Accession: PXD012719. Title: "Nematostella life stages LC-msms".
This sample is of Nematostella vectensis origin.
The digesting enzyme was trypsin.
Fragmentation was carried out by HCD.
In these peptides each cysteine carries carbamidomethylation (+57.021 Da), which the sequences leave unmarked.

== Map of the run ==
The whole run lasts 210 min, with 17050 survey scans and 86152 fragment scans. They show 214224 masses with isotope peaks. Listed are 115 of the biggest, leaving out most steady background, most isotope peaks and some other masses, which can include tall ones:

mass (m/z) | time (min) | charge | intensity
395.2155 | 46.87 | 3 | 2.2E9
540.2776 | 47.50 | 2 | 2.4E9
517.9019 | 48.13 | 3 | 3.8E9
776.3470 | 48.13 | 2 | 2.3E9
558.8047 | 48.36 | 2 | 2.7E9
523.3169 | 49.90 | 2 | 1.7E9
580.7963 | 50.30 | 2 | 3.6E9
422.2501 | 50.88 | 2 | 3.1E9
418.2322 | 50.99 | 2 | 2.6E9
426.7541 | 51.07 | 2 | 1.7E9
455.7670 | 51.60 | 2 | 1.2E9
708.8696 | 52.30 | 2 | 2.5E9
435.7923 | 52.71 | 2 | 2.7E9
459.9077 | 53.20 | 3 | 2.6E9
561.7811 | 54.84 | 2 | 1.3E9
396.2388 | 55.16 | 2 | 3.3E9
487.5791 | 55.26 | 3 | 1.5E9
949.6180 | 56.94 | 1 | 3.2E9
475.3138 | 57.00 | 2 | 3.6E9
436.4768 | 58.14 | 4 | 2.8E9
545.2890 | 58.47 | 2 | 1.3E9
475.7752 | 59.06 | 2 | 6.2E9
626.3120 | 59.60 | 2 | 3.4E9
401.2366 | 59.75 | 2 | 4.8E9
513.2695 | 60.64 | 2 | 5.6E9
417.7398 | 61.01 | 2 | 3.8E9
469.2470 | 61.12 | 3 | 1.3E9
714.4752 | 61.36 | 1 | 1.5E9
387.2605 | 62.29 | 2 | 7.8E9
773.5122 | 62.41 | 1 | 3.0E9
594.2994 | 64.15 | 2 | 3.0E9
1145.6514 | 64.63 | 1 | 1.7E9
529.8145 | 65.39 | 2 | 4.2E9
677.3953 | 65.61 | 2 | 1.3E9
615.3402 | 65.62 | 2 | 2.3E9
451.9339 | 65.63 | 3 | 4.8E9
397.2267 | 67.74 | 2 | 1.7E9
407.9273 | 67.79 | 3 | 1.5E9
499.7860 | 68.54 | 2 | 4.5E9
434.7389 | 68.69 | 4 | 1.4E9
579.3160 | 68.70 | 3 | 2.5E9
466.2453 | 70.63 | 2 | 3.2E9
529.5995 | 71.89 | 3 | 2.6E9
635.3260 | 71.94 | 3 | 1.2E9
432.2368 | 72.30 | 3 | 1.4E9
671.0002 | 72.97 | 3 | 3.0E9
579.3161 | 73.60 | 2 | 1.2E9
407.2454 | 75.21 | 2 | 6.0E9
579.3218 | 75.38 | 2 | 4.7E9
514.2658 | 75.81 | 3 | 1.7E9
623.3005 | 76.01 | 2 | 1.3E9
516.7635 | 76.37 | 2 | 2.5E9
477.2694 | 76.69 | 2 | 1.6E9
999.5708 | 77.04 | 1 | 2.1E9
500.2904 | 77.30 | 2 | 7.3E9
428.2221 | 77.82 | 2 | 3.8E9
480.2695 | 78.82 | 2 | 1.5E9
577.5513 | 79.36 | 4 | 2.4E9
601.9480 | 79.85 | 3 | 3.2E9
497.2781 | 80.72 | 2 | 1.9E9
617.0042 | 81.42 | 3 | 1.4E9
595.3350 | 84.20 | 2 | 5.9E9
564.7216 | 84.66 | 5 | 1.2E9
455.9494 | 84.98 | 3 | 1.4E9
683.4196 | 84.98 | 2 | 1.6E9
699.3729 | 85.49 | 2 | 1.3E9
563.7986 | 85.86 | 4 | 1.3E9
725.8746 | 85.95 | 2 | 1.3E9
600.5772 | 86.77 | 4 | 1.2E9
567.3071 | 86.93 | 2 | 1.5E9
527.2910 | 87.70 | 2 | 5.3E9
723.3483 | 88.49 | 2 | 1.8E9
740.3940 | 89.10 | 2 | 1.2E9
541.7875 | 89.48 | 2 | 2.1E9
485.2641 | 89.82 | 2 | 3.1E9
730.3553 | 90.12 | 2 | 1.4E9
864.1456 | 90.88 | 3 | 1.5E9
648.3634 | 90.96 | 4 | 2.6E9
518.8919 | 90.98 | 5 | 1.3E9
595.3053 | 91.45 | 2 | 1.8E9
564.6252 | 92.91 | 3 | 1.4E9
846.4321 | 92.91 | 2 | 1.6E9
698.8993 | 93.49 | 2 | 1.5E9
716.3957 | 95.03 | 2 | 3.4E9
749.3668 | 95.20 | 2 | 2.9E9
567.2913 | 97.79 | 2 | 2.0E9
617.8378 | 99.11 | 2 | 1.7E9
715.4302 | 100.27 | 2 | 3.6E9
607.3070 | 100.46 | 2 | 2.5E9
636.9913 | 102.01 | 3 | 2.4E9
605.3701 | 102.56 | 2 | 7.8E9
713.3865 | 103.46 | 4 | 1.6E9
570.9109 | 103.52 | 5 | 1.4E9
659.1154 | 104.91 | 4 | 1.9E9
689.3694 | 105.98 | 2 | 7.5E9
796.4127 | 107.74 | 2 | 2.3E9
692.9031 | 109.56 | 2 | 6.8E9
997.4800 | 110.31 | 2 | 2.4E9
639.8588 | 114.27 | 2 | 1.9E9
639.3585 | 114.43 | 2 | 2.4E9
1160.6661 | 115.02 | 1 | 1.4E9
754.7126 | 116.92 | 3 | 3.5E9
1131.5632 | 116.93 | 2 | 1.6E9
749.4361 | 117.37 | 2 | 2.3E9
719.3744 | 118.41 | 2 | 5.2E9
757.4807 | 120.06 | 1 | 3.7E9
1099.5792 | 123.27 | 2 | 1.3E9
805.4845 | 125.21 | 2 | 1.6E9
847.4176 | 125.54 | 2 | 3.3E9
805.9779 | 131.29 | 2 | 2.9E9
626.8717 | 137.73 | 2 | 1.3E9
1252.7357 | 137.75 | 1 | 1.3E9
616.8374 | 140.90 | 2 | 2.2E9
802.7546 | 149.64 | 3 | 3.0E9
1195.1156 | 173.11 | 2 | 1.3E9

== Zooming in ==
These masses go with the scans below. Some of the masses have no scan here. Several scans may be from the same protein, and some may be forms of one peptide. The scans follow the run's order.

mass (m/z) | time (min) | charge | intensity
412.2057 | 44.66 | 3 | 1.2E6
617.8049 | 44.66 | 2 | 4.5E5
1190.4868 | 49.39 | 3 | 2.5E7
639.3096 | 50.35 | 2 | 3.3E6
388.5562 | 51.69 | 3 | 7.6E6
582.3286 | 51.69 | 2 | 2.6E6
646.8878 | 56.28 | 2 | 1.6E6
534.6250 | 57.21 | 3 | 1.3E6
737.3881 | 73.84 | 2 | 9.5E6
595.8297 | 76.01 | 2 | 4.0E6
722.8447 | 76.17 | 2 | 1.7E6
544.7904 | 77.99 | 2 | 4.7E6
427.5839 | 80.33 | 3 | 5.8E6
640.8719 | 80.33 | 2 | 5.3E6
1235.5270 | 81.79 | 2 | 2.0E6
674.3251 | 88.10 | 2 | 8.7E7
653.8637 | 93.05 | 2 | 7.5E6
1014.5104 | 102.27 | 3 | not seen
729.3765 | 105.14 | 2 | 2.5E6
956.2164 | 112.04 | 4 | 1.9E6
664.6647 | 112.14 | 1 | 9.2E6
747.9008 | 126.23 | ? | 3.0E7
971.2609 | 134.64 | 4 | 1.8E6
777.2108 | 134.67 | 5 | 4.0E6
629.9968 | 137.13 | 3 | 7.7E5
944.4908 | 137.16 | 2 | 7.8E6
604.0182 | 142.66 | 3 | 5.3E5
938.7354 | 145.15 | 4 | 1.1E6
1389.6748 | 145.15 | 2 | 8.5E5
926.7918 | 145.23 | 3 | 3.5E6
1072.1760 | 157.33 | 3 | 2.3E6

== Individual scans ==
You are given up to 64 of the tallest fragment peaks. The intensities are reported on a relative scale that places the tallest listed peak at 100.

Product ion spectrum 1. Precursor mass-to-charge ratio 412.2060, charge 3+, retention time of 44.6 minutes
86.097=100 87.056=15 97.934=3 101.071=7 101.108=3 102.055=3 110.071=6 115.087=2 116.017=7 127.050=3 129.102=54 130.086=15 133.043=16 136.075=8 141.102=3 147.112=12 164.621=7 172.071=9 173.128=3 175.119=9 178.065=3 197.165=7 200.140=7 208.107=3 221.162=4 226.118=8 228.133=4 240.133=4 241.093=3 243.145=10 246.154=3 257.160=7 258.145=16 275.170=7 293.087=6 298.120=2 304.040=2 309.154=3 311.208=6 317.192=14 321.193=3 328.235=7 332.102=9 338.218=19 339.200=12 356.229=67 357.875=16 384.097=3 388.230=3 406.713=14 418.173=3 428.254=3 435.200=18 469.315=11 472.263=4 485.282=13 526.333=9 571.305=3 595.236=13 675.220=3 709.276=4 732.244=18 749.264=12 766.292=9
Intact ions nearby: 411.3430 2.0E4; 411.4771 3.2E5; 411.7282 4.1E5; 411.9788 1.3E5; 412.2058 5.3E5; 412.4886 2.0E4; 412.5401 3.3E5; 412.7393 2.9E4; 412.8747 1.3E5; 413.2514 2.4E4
Interpreted peaks:
Imm-L/I	86.097
Imm-N	87.056
Imm-Q	101.071
a1	101.108
y1-H2O	129.102
y1-NH3	130.086
Imm-C(cam)	133.043
y1	147.112
internal GN	172.071
internal NI-CO	200.140
b2-NH3	226.118
internal NI	228.133
b2	243.145
y2-H2O	257.160
y2-NH3	258.145
y2	275.170
y4++	298.120
a3	328.235
internal GNC	332.102
b3-H2O	338.218
b3-NH3	339.200
b3	356.229
y3-NH3	418.173
y3	435.200
b4	469.315
b5	526.333
y4	595.236
y5	709.276
y6-NH3	749.264
y6	766.292
Best candidate: KNILGNCCQK - 0.99

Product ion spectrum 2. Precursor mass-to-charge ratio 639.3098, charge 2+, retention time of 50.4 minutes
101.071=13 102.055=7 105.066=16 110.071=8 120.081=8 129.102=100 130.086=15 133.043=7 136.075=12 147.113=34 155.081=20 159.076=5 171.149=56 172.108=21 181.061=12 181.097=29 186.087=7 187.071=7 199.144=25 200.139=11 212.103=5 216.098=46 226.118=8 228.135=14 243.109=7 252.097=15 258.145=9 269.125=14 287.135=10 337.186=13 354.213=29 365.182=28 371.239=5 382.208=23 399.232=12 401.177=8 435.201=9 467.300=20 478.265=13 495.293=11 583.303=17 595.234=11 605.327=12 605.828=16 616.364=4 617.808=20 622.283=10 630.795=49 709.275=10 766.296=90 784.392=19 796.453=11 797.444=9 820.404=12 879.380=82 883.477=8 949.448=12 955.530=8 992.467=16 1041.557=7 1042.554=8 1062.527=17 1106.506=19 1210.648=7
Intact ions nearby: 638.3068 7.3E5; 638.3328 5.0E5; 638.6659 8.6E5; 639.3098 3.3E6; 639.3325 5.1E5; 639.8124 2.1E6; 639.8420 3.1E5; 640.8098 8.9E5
Compared with scan 1, the neutral mass is about 43.01 Da heavier. Recurring here: that scan's y1, y3, y4, y5 and y6. Moved by the same mass: that scan's b3 to 399.232.
Interpreted peaks:
Imm-Q	101.071
y1-H2O	129.102
y1-NH3	130.086
Imm-C(cam)	133.043
y1	147.113
b1	172.108
y2-NH3	258.145
b2-NH3	269.125
a3	371.239
b3-NH3	382.208
b3	399.232
y3	435.201
b4-NH3	495.293
y4	595.234
prec-NH3++	630.795
y5	709.275
y6	766.296
y7	879.380
y8	992.467
y9	1106.506
Best candidate: [Carbamyl]-KNILGNCCQK - 0.90

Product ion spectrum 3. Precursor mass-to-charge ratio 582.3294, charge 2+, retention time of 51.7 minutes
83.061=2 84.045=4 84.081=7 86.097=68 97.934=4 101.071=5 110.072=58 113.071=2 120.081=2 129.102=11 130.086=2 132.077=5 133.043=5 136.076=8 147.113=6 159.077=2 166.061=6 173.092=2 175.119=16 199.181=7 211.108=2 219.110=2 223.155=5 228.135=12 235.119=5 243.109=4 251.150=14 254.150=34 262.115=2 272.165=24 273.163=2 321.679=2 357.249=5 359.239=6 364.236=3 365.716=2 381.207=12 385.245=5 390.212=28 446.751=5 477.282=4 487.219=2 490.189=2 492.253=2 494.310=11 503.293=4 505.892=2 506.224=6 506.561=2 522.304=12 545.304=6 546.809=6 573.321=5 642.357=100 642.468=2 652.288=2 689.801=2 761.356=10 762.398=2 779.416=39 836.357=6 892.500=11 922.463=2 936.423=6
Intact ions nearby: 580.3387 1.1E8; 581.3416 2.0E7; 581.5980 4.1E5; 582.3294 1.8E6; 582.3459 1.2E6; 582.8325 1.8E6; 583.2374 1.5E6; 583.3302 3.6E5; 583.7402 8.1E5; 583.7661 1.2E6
Interpreted peaks:
Imm-E-H2O	84.045
Imm-L/I	86.097
Imm-H	110.072
b2	159.077
y1	175.119
internal IH-CO	223.155
internal HP	235.119
internal IH	251.150
b3-H2O	254.150
y6++	321.679
a4	357.249
y3	359.239
internal IIH	364.236
y7-H2O++	381.207
b4	385.245
y7++	390.212
y8++	446.751
a5	494.310
y9++	503.293
b5	522.304
y5	545.304
y10++	546.809
prec-H2O++	573.321
y6	642.357
y7	779.416
y8	892.500
Best candidate: ASIIHPGEAIR - 0.99

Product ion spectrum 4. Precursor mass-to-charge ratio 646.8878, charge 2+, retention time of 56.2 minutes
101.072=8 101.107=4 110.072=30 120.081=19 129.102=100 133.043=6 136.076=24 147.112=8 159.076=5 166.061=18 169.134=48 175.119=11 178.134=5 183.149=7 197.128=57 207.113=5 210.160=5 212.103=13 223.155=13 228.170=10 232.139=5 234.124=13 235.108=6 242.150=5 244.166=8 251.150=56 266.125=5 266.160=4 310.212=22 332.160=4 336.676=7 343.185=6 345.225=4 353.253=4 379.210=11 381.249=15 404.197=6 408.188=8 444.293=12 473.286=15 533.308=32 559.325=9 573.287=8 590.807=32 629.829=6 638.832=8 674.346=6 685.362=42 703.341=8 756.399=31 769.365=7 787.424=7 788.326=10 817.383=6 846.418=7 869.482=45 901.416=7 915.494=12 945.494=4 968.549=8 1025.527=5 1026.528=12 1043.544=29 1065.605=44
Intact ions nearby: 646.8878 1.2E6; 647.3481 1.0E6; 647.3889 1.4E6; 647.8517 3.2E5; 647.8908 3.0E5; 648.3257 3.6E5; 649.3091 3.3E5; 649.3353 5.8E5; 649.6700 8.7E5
Interpreted peaks:
Imm-Q	101.072
a1	101.107
y1	175.119
b2-H2O	210.160
b2	228.170
internal PVI	310.212
y6++	343.185
y3	345.225
internal PVIA	381.249
y4	473.286
y10++	533.308
y6	685.362
y7	756.399
y8	869.482
y9	968.549
y10	1065.605
Best candidate: KVPVIAPDQGLR - 0.99

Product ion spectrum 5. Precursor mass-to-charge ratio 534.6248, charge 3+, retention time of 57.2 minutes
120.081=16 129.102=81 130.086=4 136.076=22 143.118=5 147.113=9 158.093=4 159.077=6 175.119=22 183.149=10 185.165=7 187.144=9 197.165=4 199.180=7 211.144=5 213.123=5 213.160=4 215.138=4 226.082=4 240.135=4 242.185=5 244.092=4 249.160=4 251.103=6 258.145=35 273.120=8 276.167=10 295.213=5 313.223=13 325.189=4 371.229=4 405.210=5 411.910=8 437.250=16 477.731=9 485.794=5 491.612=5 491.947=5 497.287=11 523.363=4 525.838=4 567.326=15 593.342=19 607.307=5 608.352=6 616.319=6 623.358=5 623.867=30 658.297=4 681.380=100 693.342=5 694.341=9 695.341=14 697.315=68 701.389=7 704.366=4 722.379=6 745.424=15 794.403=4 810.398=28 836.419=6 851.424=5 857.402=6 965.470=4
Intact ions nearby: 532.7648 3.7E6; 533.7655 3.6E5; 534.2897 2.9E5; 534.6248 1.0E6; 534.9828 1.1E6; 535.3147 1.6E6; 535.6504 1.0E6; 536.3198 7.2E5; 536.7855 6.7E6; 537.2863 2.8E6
Interpreted peaks:
Imm-Y	136.076
y1-NH3	158.093
y1	175.119
b3-H2O	295.213
b3	313.223
y3	437.250
b5	523.363
y5	593.342
y6-H2O	704.366
y6	722.379
y7	836.419
y8	965.470
Best candidate: KAIPLNENEGVYVR - 0.99

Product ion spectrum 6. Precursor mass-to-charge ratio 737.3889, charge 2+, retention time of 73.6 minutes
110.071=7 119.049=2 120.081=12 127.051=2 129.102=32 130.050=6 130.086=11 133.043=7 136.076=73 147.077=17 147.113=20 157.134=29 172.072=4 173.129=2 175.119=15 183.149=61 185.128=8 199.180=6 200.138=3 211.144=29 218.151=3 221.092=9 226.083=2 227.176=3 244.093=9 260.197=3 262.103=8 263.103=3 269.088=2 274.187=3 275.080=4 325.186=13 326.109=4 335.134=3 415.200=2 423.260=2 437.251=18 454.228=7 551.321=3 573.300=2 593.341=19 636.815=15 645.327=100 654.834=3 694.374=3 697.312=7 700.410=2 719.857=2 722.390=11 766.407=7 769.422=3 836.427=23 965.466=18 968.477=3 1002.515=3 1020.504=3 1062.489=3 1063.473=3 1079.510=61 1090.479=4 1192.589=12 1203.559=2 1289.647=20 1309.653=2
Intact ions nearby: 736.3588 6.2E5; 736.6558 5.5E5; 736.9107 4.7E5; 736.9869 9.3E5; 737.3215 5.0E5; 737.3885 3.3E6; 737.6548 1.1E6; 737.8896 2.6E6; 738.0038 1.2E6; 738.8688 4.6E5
Relative to scan 5, this peptide measures about 128.09 Da lighter. Shared peaks include that scan's y1, y3, y5, y6, y7 and y8. Shifted by that mass: scan 5's b3 to 185.128 (b2 here).
Interpreted peaks:
Imm-Y	136.076
a2	157.134
y1	175.119
internal IP-CO	183.149
b2	185.128
internal IP	211.144
internal NE-H2O	226.083
internal NE	244.093
y2	274.187
internal PLN	325.186
y3	437.251
internal PLNE	454.228
y5	593.341
y11-NH3++	636.815
y11++	645.327
internal PLNENE	697.312
y6	722.390
y7	836.427
y8	965.466
b10-NH3	1020.504
y9-NH3	1062.489
y9	1079.510
y10	1192.589
y11	1289.647
Best candidate: AIPLNENEGVYVR - 0.99

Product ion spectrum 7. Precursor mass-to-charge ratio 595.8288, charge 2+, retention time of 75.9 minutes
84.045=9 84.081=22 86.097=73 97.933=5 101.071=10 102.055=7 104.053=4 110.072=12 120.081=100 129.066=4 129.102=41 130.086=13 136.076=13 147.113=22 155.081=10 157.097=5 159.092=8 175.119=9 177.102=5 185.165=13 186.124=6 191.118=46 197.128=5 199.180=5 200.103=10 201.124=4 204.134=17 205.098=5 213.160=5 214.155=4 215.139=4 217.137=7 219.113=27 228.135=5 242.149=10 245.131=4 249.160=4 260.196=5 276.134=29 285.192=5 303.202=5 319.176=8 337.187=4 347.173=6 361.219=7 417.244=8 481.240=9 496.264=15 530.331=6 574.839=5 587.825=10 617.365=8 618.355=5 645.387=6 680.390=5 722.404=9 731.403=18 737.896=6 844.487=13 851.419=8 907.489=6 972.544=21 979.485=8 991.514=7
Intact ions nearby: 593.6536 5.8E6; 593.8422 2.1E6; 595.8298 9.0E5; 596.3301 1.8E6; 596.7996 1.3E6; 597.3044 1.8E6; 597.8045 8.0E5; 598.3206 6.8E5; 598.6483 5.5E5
Interpreted peaks:
Imm-K-NH3	84.081
Imm-L/I	86.097
internal AG-CO	101.071
Imm-F	120.081
internal AG	129.066
y1-H2O	129.102
y1-NH3	130.086
y1	147.113
internal VG	157.097
y2-H2O	186.124
a2	191.118
internal AGA	200.103
internal SL	201.124
y2	204.134
b2	219.113
internal LN	228.135
internal GAL	242.149
b3	276.134
y3-H2O	285.192
y3	303.202
a4	319.176
b4	347.173
y4	417.244
y5	530.331
y6	617.365
y7	731.403
y8	844.487
y10	972.544
Best candidate: FAGALNSLNVGK - 0.99

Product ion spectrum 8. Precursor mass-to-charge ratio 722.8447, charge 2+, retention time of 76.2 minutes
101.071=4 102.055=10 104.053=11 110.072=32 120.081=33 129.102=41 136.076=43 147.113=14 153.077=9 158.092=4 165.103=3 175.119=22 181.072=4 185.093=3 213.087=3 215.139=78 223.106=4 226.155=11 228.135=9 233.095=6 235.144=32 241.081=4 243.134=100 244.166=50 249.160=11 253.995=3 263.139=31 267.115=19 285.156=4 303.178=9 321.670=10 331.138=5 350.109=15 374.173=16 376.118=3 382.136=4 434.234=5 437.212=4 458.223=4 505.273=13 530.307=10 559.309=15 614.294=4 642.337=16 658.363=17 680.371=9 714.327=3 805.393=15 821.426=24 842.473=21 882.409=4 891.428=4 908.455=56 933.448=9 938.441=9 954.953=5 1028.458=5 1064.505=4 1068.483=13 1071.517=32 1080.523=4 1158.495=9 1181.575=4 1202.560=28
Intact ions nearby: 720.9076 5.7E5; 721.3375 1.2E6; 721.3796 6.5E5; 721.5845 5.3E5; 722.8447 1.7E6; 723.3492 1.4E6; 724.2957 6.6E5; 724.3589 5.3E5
Interpreted peaks:
Imm-Q	101.071
Imm-E	102.055
Imm-M	104.053
Imm-Y	136.076
y1-NH3	158.092
y1	175.119
a2	215.139
internal NL	228.135
b2	243.134
y2	303.178
b3	374.173
y4	530.307
y5	658.363
prec-NH3++	714.327
y6	821.426
y7-NH3	891.428
y7	908.455
y8	1071.517
y9	1202.560
Best candidate: IEMYSYQNLQR - 0.99

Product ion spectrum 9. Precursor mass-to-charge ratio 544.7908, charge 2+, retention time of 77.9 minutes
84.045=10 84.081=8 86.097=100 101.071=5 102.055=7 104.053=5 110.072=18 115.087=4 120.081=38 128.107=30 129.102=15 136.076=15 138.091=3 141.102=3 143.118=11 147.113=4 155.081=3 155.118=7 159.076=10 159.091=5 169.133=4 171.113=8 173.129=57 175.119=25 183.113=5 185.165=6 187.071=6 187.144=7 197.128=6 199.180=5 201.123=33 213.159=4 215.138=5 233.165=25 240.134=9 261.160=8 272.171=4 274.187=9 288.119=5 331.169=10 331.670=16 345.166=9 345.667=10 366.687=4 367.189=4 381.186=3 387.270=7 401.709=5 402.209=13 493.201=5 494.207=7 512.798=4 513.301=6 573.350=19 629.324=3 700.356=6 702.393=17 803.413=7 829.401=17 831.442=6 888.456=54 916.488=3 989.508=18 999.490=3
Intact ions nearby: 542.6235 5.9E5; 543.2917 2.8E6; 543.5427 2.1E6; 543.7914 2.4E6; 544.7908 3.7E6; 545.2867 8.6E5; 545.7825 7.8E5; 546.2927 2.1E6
Interpreted peaks:
Imm-E-H2O	84.045
Imm-L/I	86.097
Imm-E	102.055
internal TG	159.076
Imm-W	159.091
a2	173.129
y1	175.119
b2-H2O	183.113
internal LV-CO	185.165
internal GE	187.071
b2	201.123
internal LV	213.159
b3-H2O	240.134
y2	274.187
internal TGE	288.119
y3	387.270
y4	573.350
y5	702.393
y6	831.442
y7	888.456
y8	989.508
Best candidate: VTGEEWLVR - 0.99

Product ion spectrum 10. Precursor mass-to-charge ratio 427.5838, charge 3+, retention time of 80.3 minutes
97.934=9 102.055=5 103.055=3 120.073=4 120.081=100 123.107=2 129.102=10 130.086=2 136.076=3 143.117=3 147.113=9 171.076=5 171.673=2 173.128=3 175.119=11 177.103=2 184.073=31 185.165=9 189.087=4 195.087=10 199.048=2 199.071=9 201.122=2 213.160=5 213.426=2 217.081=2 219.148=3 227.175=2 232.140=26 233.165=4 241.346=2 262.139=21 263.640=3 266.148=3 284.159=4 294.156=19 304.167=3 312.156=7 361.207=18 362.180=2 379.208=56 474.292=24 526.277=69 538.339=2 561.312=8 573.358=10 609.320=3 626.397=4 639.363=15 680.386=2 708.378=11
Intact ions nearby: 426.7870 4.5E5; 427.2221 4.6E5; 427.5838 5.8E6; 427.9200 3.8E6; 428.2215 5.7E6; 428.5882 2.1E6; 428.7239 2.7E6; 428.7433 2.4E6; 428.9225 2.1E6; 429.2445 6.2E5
Interpreted peaks:
Imm-F	120.081
y1-H2O	129.102
y1-NH3	130.086
y1	147.113
internal VI-CO	185.165
b2	195.087
internal VI	213.160
y2	262.139
b3	294.156
y3	361.207
y4	474.292
b6	561.312
y5	573.358
a7	680.386
b7	708.378
Best candidate: GHVPLGFVIVDK - 0.99

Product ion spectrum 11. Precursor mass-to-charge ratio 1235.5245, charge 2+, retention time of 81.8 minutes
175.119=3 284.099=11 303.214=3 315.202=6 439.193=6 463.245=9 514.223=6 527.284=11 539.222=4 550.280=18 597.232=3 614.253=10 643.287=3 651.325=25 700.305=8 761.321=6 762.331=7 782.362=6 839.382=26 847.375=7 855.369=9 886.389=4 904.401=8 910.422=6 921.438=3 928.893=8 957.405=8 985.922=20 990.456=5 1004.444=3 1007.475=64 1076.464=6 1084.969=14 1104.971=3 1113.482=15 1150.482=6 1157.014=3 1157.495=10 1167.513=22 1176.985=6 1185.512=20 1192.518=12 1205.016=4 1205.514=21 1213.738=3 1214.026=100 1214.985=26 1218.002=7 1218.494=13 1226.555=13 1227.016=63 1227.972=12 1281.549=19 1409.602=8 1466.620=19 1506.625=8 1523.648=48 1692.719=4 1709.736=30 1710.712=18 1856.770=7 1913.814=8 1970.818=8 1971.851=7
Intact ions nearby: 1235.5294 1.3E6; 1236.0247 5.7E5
Interpreted peaks:
b4-H2O	284.099
y2	303.214
y3	463.245
b7-H2O	539.222
y4	550.280
b8	614.253
y5	651.325
b9	761.321
y14++	762.331
y6	782.362
y7	839.382
y15++	855.369
y8	910.422
y16++	928.893
y17++	957.405
y18++	985.922
y9-NH3	990.456
y9	1007.475
y20-NH3++	1076.464
y20++	1084.969
y21-NH3++	1104.971
y21++	1113.482
y10-NH3	1150.482
y22++	1157.014
y10	1167.513
y23-NH3++	1176.985
y23++	1185.512
prec-NH3++	1227.016
y11	1281.549
y12	1409.602
y13	1466.620
y14-NH3	1506.625
y14	1523.648
y15-NH3	1692.719
y15	1709.736
y16	1856.770
y17	1913.814
y18	1970.818
Best candidate: [Carbamyl]-GGSGPTGGFWGGQNCPAGMTSCRK - 0.85; else something unlisted - 0.15

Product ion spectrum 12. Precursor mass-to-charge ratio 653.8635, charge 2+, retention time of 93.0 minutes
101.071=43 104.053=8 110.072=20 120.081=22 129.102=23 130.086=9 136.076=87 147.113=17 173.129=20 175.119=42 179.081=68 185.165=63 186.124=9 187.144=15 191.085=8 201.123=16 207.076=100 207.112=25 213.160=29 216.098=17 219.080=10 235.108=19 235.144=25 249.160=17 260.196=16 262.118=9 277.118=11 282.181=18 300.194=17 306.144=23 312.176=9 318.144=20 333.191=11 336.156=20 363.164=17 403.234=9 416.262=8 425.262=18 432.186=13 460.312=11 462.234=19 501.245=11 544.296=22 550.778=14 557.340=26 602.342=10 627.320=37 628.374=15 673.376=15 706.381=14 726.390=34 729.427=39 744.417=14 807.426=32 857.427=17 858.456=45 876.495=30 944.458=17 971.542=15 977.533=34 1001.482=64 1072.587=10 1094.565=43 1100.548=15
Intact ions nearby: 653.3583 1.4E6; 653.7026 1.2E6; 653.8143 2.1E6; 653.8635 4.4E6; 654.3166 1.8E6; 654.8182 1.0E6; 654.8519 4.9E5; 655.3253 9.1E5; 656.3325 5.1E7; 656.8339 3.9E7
Interpreted peaks:
Imm-M	104.053
Imm-F	120.081
y1	175.119
a2	185.165
b2	213.160
b3-H2O	282.181
b3	300.194
y5	557.340
y6	628.374
y7	729.427
y8	876.495
y10	1094.565
Best candidate: VISMFTAPTAIR - 0.99

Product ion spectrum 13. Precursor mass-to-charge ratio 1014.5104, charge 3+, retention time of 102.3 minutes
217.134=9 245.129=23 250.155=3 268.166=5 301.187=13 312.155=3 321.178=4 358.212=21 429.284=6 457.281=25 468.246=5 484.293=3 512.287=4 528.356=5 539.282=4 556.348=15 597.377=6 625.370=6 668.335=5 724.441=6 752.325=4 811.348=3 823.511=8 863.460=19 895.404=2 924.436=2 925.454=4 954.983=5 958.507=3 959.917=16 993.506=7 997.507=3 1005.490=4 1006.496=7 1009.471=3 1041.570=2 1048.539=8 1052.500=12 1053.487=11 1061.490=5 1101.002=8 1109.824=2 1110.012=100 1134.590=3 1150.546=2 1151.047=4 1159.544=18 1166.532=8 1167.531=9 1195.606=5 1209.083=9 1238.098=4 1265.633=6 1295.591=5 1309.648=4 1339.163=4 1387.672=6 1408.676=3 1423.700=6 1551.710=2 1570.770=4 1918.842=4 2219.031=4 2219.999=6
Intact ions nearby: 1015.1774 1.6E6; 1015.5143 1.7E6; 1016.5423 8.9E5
Interpreted peaks:
internal PF-CO	217.134
internal PF	245.129
b3-H2O	250.155
b3	268.166
y3	301.187
internal LPF	358.212
internal PFIV	457.281
a5	484.293
b5	512.287
internal PFIVV	556.348
a6	597.377
b6	625.370
y6	668.335
b7	724.441
b8	823.511
y25+++	925.454
y10	1052.500
y19++	1061.490
y20-H2O++	1101.002
y20++	1110.012
y21-H2O++	1150.546
y21-NH3++	1151.047
y21++	1159.544
y11	1166.532
y11 isotope	1167.531
y22++	1209.083
y23++	1265.633
y12	1295.591
y24++	1339.163
y25++	1387.672
y13	1408.676
y20	2219.031
Best candidate: GPLPFIVVPPGHYCVIENPATDTHEPGK - 0.99

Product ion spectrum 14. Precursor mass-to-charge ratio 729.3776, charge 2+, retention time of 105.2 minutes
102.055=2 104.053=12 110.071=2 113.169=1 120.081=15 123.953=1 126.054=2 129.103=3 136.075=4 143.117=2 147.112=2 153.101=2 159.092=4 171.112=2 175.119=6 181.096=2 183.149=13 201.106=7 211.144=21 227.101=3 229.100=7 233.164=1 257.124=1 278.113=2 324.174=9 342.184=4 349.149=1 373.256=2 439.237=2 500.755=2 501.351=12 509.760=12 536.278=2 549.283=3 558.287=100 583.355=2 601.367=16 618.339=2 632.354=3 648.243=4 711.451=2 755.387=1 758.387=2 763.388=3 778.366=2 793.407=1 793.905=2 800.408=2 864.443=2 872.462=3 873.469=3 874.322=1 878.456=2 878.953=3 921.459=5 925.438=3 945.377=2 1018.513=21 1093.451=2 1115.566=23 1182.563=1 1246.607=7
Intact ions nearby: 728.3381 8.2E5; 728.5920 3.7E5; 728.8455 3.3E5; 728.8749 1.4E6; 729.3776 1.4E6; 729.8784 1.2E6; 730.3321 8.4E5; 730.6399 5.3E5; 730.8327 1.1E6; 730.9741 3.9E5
Interpreted peaks:
Imm-M	104.053
Imm-W	159.092
y1	175.119
a2	183.149
internal PM-CO	201.106
b2	211.144
internal PM	229.100
b3-H2O	324.174
b3	342.184
b4	439.237
y9-H2O++	500.755
y9++	509.760
y10-H2O++	549.283
y10++	558.287
y5	632.354
y6	763.388
y7	864.443
y8	921.459
y9	1018.513
y10	1115.566
y11	1246.607
Best candidate: LPMPPGTMGTLWR isolated at M+1 - 0.99

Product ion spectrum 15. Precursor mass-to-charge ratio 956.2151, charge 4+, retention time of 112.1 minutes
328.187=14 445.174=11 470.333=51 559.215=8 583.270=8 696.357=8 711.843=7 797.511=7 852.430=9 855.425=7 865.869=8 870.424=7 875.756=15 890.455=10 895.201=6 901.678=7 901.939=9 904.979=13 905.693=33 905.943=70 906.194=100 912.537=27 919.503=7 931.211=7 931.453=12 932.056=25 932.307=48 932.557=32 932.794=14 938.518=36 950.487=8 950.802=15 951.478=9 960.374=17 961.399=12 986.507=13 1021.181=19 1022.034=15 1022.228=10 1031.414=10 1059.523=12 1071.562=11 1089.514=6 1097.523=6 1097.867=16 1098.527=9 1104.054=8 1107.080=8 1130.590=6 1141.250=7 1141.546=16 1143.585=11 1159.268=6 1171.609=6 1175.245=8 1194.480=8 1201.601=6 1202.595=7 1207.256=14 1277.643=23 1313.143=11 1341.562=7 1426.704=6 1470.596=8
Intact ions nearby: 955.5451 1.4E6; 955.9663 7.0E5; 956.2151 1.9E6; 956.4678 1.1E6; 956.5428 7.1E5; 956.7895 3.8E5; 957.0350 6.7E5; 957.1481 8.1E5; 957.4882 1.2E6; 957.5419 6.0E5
Interpreted peaks:
y13++	711.843
y27+++	1021.181
y10	1089.514
y29+++	1097.523
y29+++ isotope	1097.867
y20++	1104.054
y11	1202.595
y32+++	1207.256
Best candidate: VTPTMDNPQCLDQIKDVLISEGYLKENGEQGEAK isolated at M+2 - 0.45; else VTPTMDN[Deamidated]PQCLDQIKDVLISEGYLKENGEQGEAK isolated at M+1 - 0.10; else something unlisted - 0.45

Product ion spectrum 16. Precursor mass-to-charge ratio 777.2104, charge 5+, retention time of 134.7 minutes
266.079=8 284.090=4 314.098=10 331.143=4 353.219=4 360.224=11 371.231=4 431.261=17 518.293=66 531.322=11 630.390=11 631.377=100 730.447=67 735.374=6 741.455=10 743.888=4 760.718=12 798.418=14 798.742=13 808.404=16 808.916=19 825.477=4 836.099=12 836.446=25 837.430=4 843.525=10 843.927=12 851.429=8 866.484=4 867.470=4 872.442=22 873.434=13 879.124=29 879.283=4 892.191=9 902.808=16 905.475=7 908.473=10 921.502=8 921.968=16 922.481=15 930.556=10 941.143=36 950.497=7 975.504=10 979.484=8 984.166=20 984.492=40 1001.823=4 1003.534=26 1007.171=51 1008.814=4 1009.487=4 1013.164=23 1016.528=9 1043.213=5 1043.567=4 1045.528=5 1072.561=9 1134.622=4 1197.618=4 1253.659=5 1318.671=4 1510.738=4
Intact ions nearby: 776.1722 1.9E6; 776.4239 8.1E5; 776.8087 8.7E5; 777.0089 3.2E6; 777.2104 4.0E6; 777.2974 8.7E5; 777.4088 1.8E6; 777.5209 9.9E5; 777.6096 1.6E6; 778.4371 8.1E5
Interpreted peaks:
y3	360.224
internal VLSA	371.231
y4	431.261
y5	518.293
y6	631.377
y7	730.447
b7-H2O	735.374
b14++	743.888
b22+++	760.718
b23+++	798.418
y23+++	798.742
b15++	808.404
b24+++	836.099
y24+++	836.446
y8	843.525
b16++	843.927
b8	866.484
b17++	872.442
b25+++	879.124
b26+++	902.808
y26+++	908.473
b18++	921.968
y9	930.556
b27+++	941.143
b28+++	984.166
b28+++ isotope	984.492
b9	1003.534
b29+++	1013.164
y30+++	1043.213
y23++	1197.618
b24++	1253.659
b29-NH3++	1510.738
Best candidate: KGVSSFFLHPGESLEAGVQTAHILEADESLVLSAVNK isolated at M+2 - 0.98

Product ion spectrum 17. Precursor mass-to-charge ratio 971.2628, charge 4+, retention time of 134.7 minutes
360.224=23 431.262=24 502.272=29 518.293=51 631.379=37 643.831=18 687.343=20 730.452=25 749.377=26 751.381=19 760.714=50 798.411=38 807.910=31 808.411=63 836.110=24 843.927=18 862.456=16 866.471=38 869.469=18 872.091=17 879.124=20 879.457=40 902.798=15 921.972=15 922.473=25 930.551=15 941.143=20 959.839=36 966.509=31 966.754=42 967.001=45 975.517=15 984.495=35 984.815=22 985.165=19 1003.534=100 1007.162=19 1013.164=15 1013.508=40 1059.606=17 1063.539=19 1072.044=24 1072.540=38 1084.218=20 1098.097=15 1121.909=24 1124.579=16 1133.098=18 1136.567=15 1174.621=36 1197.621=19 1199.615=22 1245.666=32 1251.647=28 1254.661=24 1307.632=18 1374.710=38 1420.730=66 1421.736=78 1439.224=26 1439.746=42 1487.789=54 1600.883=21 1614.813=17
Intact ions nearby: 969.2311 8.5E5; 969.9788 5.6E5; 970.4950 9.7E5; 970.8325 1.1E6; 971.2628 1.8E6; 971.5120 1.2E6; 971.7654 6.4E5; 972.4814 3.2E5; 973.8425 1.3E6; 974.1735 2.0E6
Interpreted peaks:
y3	360.224
y4	431.262
b9++	502.272
y5	518.293
y6	631.379
b12++	643.831
b13++	687.343
y7	730.452
b22+++	760.714
b23+++	798.411
b15++	808.411
b24+++	836.110
b16++	843.927
b8	866.471
y16++	869.469
b25+++	879.124
b25+++ isotope	879.457
b26+++	902.798
b18++	921.972
b18++ isotope	922.473
y9	930.551
b27+++	941.143
y28+++	959.839
prec-NH3++++	966.509
prec-NH3++++ isotope	966.754
prec-NH3++++ 2nd isotope	967.001
b9	1003.534
b29+++	1013.164
y10	1059.606
b21-NH3++	1063.539
b21++	1072.044
b21++ isotope	1072.540
y22-NH3++	1124.579
y22++	1133.098
y11	1174.621
y23++	1197.621
y12	1245.666
y13	1374.710
y28++	1439.224
y14	1487.789
y15	1600.883
Best candidate: KGVSSFFLHPGESLEAGVQTAHILEADESLVLSAVNK isolated at M+2 - 0.98

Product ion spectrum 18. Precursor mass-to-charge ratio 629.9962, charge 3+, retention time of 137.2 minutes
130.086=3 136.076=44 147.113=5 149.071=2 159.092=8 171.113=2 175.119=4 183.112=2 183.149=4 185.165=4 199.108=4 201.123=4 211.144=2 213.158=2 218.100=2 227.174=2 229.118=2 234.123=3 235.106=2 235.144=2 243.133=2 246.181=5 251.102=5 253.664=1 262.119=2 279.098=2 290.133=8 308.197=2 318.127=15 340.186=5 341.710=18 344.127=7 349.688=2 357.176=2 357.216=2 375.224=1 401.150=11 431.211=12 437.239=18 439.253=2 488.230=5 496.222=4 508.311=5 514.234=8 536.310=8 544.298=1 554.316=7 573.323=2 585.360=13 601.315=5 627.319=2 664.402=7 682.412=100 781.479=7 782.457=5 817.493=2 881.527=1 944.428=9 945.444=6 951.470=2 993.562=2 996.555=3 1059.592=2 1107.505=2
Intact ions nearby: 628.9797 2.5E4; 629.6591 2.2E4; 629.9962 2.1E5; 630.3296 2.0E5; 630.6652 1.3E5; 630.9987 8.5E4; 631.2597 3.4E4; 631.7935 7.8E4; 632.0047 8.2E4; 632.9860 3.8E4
Interpreted peaks:
y1-NH3	130.086
Imm-Y	136.076
y1	147.113
Imm-W	159.092
internal LG	171.113
internal PI-CO	183.149
internal EV-CO	201.123
internal PI	211.144
internal IL	227.174
internal EV	229.118
internal IE	243.133
y2	246.181
internal DY-CO	251.102
internal DY	279.098
a2	290.133
internal PPI	308.197
b2	318.127
internal PIE	340.186
y6++	341.710
internal PMD	344.127
y3-H2O	357.216
y3	375.224
internal GPMD	401.150
b3	431.211
internal PPIE	437.239
internal PIEV	439.253
internal PPIEV	536.310
b4	544.298
a5	573.323
y5	585.360
b5	601.315
y6-H2O	664.402
y6	682.412
y7	781.479
b8	944.428
b9	1107.505
Best candidate: WMILGPMDYVPPIEVK - 0.99

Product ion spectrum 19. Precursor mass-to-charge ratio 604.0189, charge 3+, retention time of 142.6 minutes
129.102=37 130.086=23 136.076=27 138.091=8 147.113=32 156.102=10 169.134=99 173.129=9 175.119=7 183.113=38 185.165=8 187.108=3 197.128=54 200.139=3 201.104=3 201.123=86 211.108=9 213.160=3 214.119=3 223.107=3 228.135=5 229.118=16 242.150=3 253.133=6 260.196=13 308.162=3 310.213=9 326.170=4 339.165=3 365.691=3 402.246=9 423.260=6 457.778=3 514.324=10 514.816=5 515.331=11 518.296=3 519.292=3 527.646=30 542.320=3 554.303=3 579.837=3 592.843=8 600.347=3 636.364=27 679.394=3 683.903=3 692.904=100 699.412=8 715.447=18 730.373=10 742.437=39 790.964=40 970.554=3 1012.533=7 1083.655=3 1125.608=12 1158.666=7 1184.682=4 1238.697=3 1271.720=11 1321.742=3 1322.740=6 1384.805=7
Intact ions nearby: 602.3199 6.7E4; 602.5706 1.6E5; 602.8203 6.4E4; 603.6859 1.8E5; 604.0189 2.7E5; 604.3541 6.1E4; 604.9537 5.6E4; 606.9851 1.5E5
Interpreted peaks: no ion series assigned
Best candidate: none found

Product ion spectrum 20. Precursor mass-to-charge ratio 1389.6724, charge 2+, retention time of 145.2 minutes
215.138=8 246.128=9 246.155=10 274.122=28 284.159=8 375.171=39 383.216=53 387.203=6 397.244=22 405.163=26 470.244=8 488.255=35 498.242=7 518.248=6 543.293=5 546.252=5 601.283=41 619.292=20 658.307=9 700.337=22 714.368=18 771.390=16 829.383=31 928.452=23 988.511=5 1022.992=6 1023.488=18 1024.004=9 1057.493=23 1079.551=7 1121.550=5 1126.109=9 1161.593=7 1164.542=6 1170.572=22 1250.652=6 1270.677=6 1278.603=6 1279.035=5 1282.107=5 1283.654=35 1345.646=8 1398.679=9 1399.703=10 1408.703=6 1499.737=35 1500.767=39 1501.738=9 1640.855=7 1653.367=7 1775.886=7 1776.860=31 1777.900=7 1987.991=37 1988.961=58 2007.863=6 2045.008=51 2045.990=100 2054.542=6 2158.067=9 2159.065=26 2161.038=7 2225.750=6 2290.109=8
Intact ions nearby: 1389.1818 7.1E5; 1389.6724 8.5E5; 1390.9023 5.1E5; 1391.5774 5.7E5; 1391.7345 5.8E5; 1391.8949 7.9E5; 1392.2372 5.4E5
Interpreted peaks:
b2	215.138
internal IC-CO	246.128
y2	246.155
internal IC	274.122
b3	375.171
y3	383.216
internal ICL	387.203
internal CLM	405.163
b4-H2O	470.244
b4	488.255
y4	498.242
internal ICLM	518.248
b5-H2O	601.283
b5	619.292
y6	700.337
b6-H2O	714.368
b7-H2O	771.390
y7	829.383
y8	928.452
y18++	1022.992
y18++ isotope	1023.488
y9	1057.493
y19++	1079.551
b10	1164.542
y10	1170.572
y11	1283.654
y12	1398.679
y13	1499.737
y15	1775.886
y17	1987.991
y18	2045.008
y19	2158.067
y19 isotope	2159.065
Best candidate: TICLMLGPDYITDLLEVETTDHAR isolated at M+2 - 0.90

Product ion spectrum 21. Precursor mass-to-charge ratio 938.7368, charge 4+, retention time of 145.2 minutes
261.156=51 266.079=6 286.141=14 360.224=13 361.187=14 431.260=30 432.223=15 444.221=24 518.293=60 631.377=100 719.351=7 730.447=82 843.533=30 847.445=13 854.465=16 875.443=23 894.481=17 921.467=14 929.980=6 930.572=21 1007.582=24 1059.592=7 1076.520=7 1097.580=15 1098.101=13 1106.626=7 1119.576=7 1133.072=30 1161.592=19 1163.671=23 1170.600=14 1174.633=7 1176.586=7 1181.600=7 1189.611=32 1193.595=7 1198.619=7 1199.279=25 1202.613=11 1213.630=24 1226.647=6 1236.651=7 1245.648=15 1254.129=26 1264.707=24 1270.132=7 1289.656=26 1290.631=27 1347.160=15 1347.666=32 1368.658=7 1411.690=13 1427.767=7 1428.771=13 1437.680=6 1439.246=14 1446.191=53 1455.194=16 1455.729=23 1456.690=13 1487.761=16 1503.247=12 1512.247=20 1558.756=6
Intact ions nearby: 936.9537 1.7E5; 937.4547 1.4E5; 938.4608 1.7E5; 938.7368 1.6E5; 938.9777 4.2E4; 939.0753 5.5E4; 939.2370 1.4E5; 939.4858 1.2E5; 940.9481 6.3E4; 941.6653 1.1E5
Interpreted peaks:
y2	261.156
y3	360.224
y4	431.260
y5	518.293
y6	631.377
y7	730.447
y8	843.533
a8	847.445
b8	875.443
y9	930.572
y10	1059.592
b21++	1076.520
y21++	1097.580
b22++	1133.072
y11	1174.633
b23++	1189.611
y34+++	1199.279
b35+++	1202.613
b24++	1254.129
b25++	1289.656
b26++	1347.160
b26++ isotope	1347.666
b27++	1411.690
y28++	1439.246
b28-H2O++	1446.191
b28++	1455.194
b29-NH3++	1503.247
b15	1558.756
Best candidate: GVSSFFLHPGESLEAGVQTAHILEADESLVLSAVNK - 0.99

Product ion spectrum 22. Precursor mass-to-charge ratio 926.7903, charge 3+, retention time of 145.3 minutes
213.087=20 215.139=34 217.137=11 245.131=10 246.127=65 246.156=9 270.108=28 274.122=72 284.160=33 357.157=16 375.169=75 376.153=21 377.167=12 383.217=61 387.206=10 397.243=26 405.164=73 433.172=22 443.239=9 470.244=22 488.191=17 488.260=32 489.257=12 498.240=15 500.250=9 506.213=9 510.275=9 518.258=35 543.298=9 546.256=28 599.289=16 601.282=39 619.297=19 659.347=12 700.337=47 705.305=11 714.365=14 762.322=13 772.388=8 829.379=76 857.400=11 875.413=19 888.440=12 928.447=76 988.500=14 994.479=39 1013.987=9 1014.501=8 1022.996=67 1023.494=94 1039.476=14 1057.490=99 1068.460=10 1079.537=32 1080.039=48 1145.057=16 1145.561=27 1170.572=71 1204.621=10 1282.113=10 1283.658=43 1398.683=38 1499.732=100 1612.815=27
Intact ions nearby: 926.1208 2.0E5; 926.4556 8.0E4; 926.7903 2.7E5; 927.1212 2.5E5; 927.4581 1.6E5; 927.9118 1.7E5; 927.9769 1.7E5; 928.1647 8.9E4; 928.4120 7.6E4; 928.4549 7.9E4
Interpreted peaks:
internal PD	213.087
b2	215.139
internal LM-CO	217.137
internal LM	245.131
internal IC-CO	246.127
y2	246.156
internal GPD	270.108
internal IC	274.122
b3-H2O	357.157
b3	375.169
internal PDY	376.153
y3	383.217
internal ICL	387.206
internal CLM	405.164
internal GPDY	433.172
b4-H2O	470.244
y4	498.240
y5	599.289
b5-H2O	601.282
b5	619.297
y6	700.337
internal PDYITD	705.305
b6-H2O	714.365
y7	829.379
y15++	888.440
y8	928.447
y17++	994.479
y18-H2O++	1013.987
y18++	1022.996
y18++ isotope	1023.494
y9-H2O	1039.476
y9	1057.490
y19++	1079.537
y19++ isotope	1080.039
y20++	1145.057
y20++ isotope	1145.561
y10	1170.572
y11	1283.658
y12	1398.683
y13	1499.732
y14	1612.815
Best candidate: TICLMLGPDYITDLLEVETTDHAR isolated at M+2 - 0.99

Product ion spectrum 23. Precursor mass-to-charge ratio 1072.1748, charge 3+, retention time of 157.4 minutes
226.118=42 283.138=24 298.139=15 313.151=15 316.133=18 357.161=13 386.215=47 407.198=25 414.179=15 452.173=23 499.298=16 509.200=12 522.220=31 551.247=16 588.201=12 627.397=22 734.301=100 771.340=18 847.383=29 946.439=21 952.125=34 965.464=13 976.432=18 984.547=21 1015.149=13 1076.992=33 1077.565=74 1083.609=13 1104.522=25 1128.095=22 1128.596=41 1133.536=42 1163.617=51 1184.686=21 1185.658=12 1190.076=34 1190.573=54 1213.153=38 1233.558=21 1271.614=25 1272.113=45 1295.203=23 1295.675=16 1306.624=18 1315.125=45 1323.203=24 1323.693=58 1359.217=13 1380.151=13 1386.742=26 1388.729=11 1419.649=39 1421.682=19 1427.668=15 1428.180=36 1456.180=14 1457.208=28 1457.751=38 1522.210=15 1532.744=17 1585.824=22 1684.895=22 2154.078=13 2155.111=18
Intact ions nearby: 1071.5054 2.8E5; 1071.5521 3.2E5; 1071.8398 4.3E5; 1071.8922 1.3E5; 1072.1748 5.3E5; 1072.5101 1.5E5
Interpreted peaks:
internal GPQ	283.138
internal PQS	313.151
y3	407.198
internal MGPQ	414.179
y4	522.220
internal PDDME	588.201
y6	734.301
y7	847.383
y8	976.432
y17++	1076.992
y9	1104.522
y18++	1133.536
y19++	1190.076
y19++ isotope	1190.573
y10	1233.558
y20++	1271.614
y20++ isotope	1272.113
y21-NH3++	1306.624
y21++	1315.125
y11	1419.649
y23++	1427.668
y23++ isotope	1428.180
y24++	1456.180
y12	1532.744
Best candidate: AVMGPQSYLLNTFEELWEKELPDDMEK isolated at M+2 - 0.75; else AVMGPQ[Deamidated]SYLLNTFEELWEKELPDDMEK isolated at M+1 - 0.20

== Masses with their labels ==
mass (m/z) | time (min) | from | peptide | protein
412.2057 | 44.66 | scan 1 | KNILGNCCQK | N.vectensis toxin 7 (P0DQR3)
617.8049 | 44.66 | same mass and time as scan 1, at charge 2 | KNILGNCCQK | N.vectensis toxin 7 (P0DQR3)
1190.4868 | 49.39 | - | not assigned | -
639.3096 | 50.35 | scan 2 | [Carbamyl]-KNILGNCCQK | N.vectensis toxin 7 (P0DQR3)
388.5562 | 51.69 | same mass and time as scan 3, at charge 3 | ASIIHPGEAIR | Major vault protein (A7RH80)
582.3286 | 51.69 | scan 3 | ASIIHPGEAIR | Major vault protein (A7RH80)
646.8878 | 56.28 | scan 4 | KVPVIAPDQGLR | Major vault protein (A7RH80)
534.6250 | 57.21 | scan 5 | KAIPLNENEGVYVR | Major vault protein (A7RH80)
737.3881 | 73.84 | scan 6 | AIPLNENEGVYVR | Major vault protein (A7RH80)
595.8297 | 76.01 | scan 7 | FAGALNSLNVGK | Acyl-CoA synthetase short-chain family member 3, mitochondrial (A7RH51)
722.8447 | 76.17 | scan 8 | IEMYSYQNLQR | Acyl-CoA synthetase short-chain family member 3, mitochondrial (A7RH51)
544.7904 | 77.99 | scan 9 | VTGEEWLVR | Major vault protein (A7RH80)
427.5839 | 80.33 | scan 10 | GHVPLGFVIVDK | Acyl-CoA synthetase short-chain family member 3, mitochondrial (A7RH51)
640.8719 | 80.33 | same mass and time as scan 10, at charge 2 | GHVPLGFVIVDK | Acyl-CoA synthetase short-chain family member 3, mitochondrial (A7RH51)
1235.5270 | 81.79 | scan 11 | [Carbamyl]-GGSGPTGGFWGGQNCPAGMTSCRK | N.vectensis toxin 7 (P0DQR3)
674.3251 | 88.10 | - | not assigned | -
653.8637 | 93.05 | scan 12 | VISMFTAPTAIR | Acyl-CoA synthetase short-chain family member 3, mitochondrial (A7RH51)
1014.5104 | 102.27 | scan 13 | GPLPFIVVPPGHYCVIENPATDTHEPGK | Major vault protein (A7RH80)
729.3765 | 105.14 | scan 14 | LPMPPGTMGTLWR isolated at M+1 | Acyl-CoA synthetase short-chain family member 3, mitochondrial (A7RH51)
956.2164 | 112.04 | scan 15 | VTPTMDNPQCLDQIKDVLISEGYLKENGEQGEAK isolated at M+2 (only a guess) | Acyl-CoA synthetase short-chain family member 3, mitochondrial (A7RH51), if the peptide is right
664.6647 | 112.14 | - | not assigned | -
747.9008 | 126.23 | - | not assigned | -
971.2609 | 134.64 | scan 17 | KGVSSFFLHPGESLEAGVQTAHILEADESLVLSAVNK isolated at M+2 | Major vault protein (A7RH80)
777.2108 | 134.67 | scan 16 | KGVSSFFLHPGESLEAGVQTAHILEADESLVLSAVNK isolated at M+2 | Major vault protein (A7RH80)
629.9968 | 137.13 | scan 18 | WMILGPMDYVPPIEVK | Major vault protein (A7RH80)
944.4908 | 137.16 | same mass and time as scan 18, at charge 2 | WMILGPMDYVPPIEVK | Major vault protein (A7RH80)
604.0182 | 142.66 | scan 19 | not assigned | -
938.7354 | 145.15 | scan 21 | GVSSFFLHPGESLEAGVQTAHILEADESLVLSAVNK | Major vault protein (A7RH80)
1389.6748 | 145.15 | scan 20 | TICLMLGPDYITDLLEVETTDHAR isolated at M+2 | Major vault protein (A7RH80)
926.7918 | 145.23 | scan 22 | TICLMLGPDYITDLLEVETTDHAR isolated at M+2 | Major vault protein (A7RH80)
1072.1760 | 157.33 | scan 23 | AVMGPQSYLLNTFEELWEKELPDDMEK isolated at M+2 (uncertain) | Major vault protein (A7RH80)

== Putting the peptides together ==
- Scans 1, 2 and 11: 2 peptides of N.vectensis toxin 7 (P0DQR3). These scans cover residues 48-80 of its 89 residues.
- Scans 3, 4, 5, 6, 9, 13, 16, 17, 18, 20, 21, 22 and 23: 11 peptides of Major vault protein (NEMVEDRAFT_v1g238247, A7RH80). These scans cover residues 43-70, 111-122, 177-187, 203-211, 315-351, 370-385, 391-404, 413-439 and 592-615 of its 979 residues.
- Scans 7, 8, 10, 12 and 14: 5 peptides of Acyl-CoA synthetase short-chain family member 3, mitochondrial (NEMVEDRAFT_v1g158601, A7RH51). These scans cover residues 136-146, 151-162, 381-392, 500-512 and 589-600 of its 696 residues. Scan 15 may belong here too.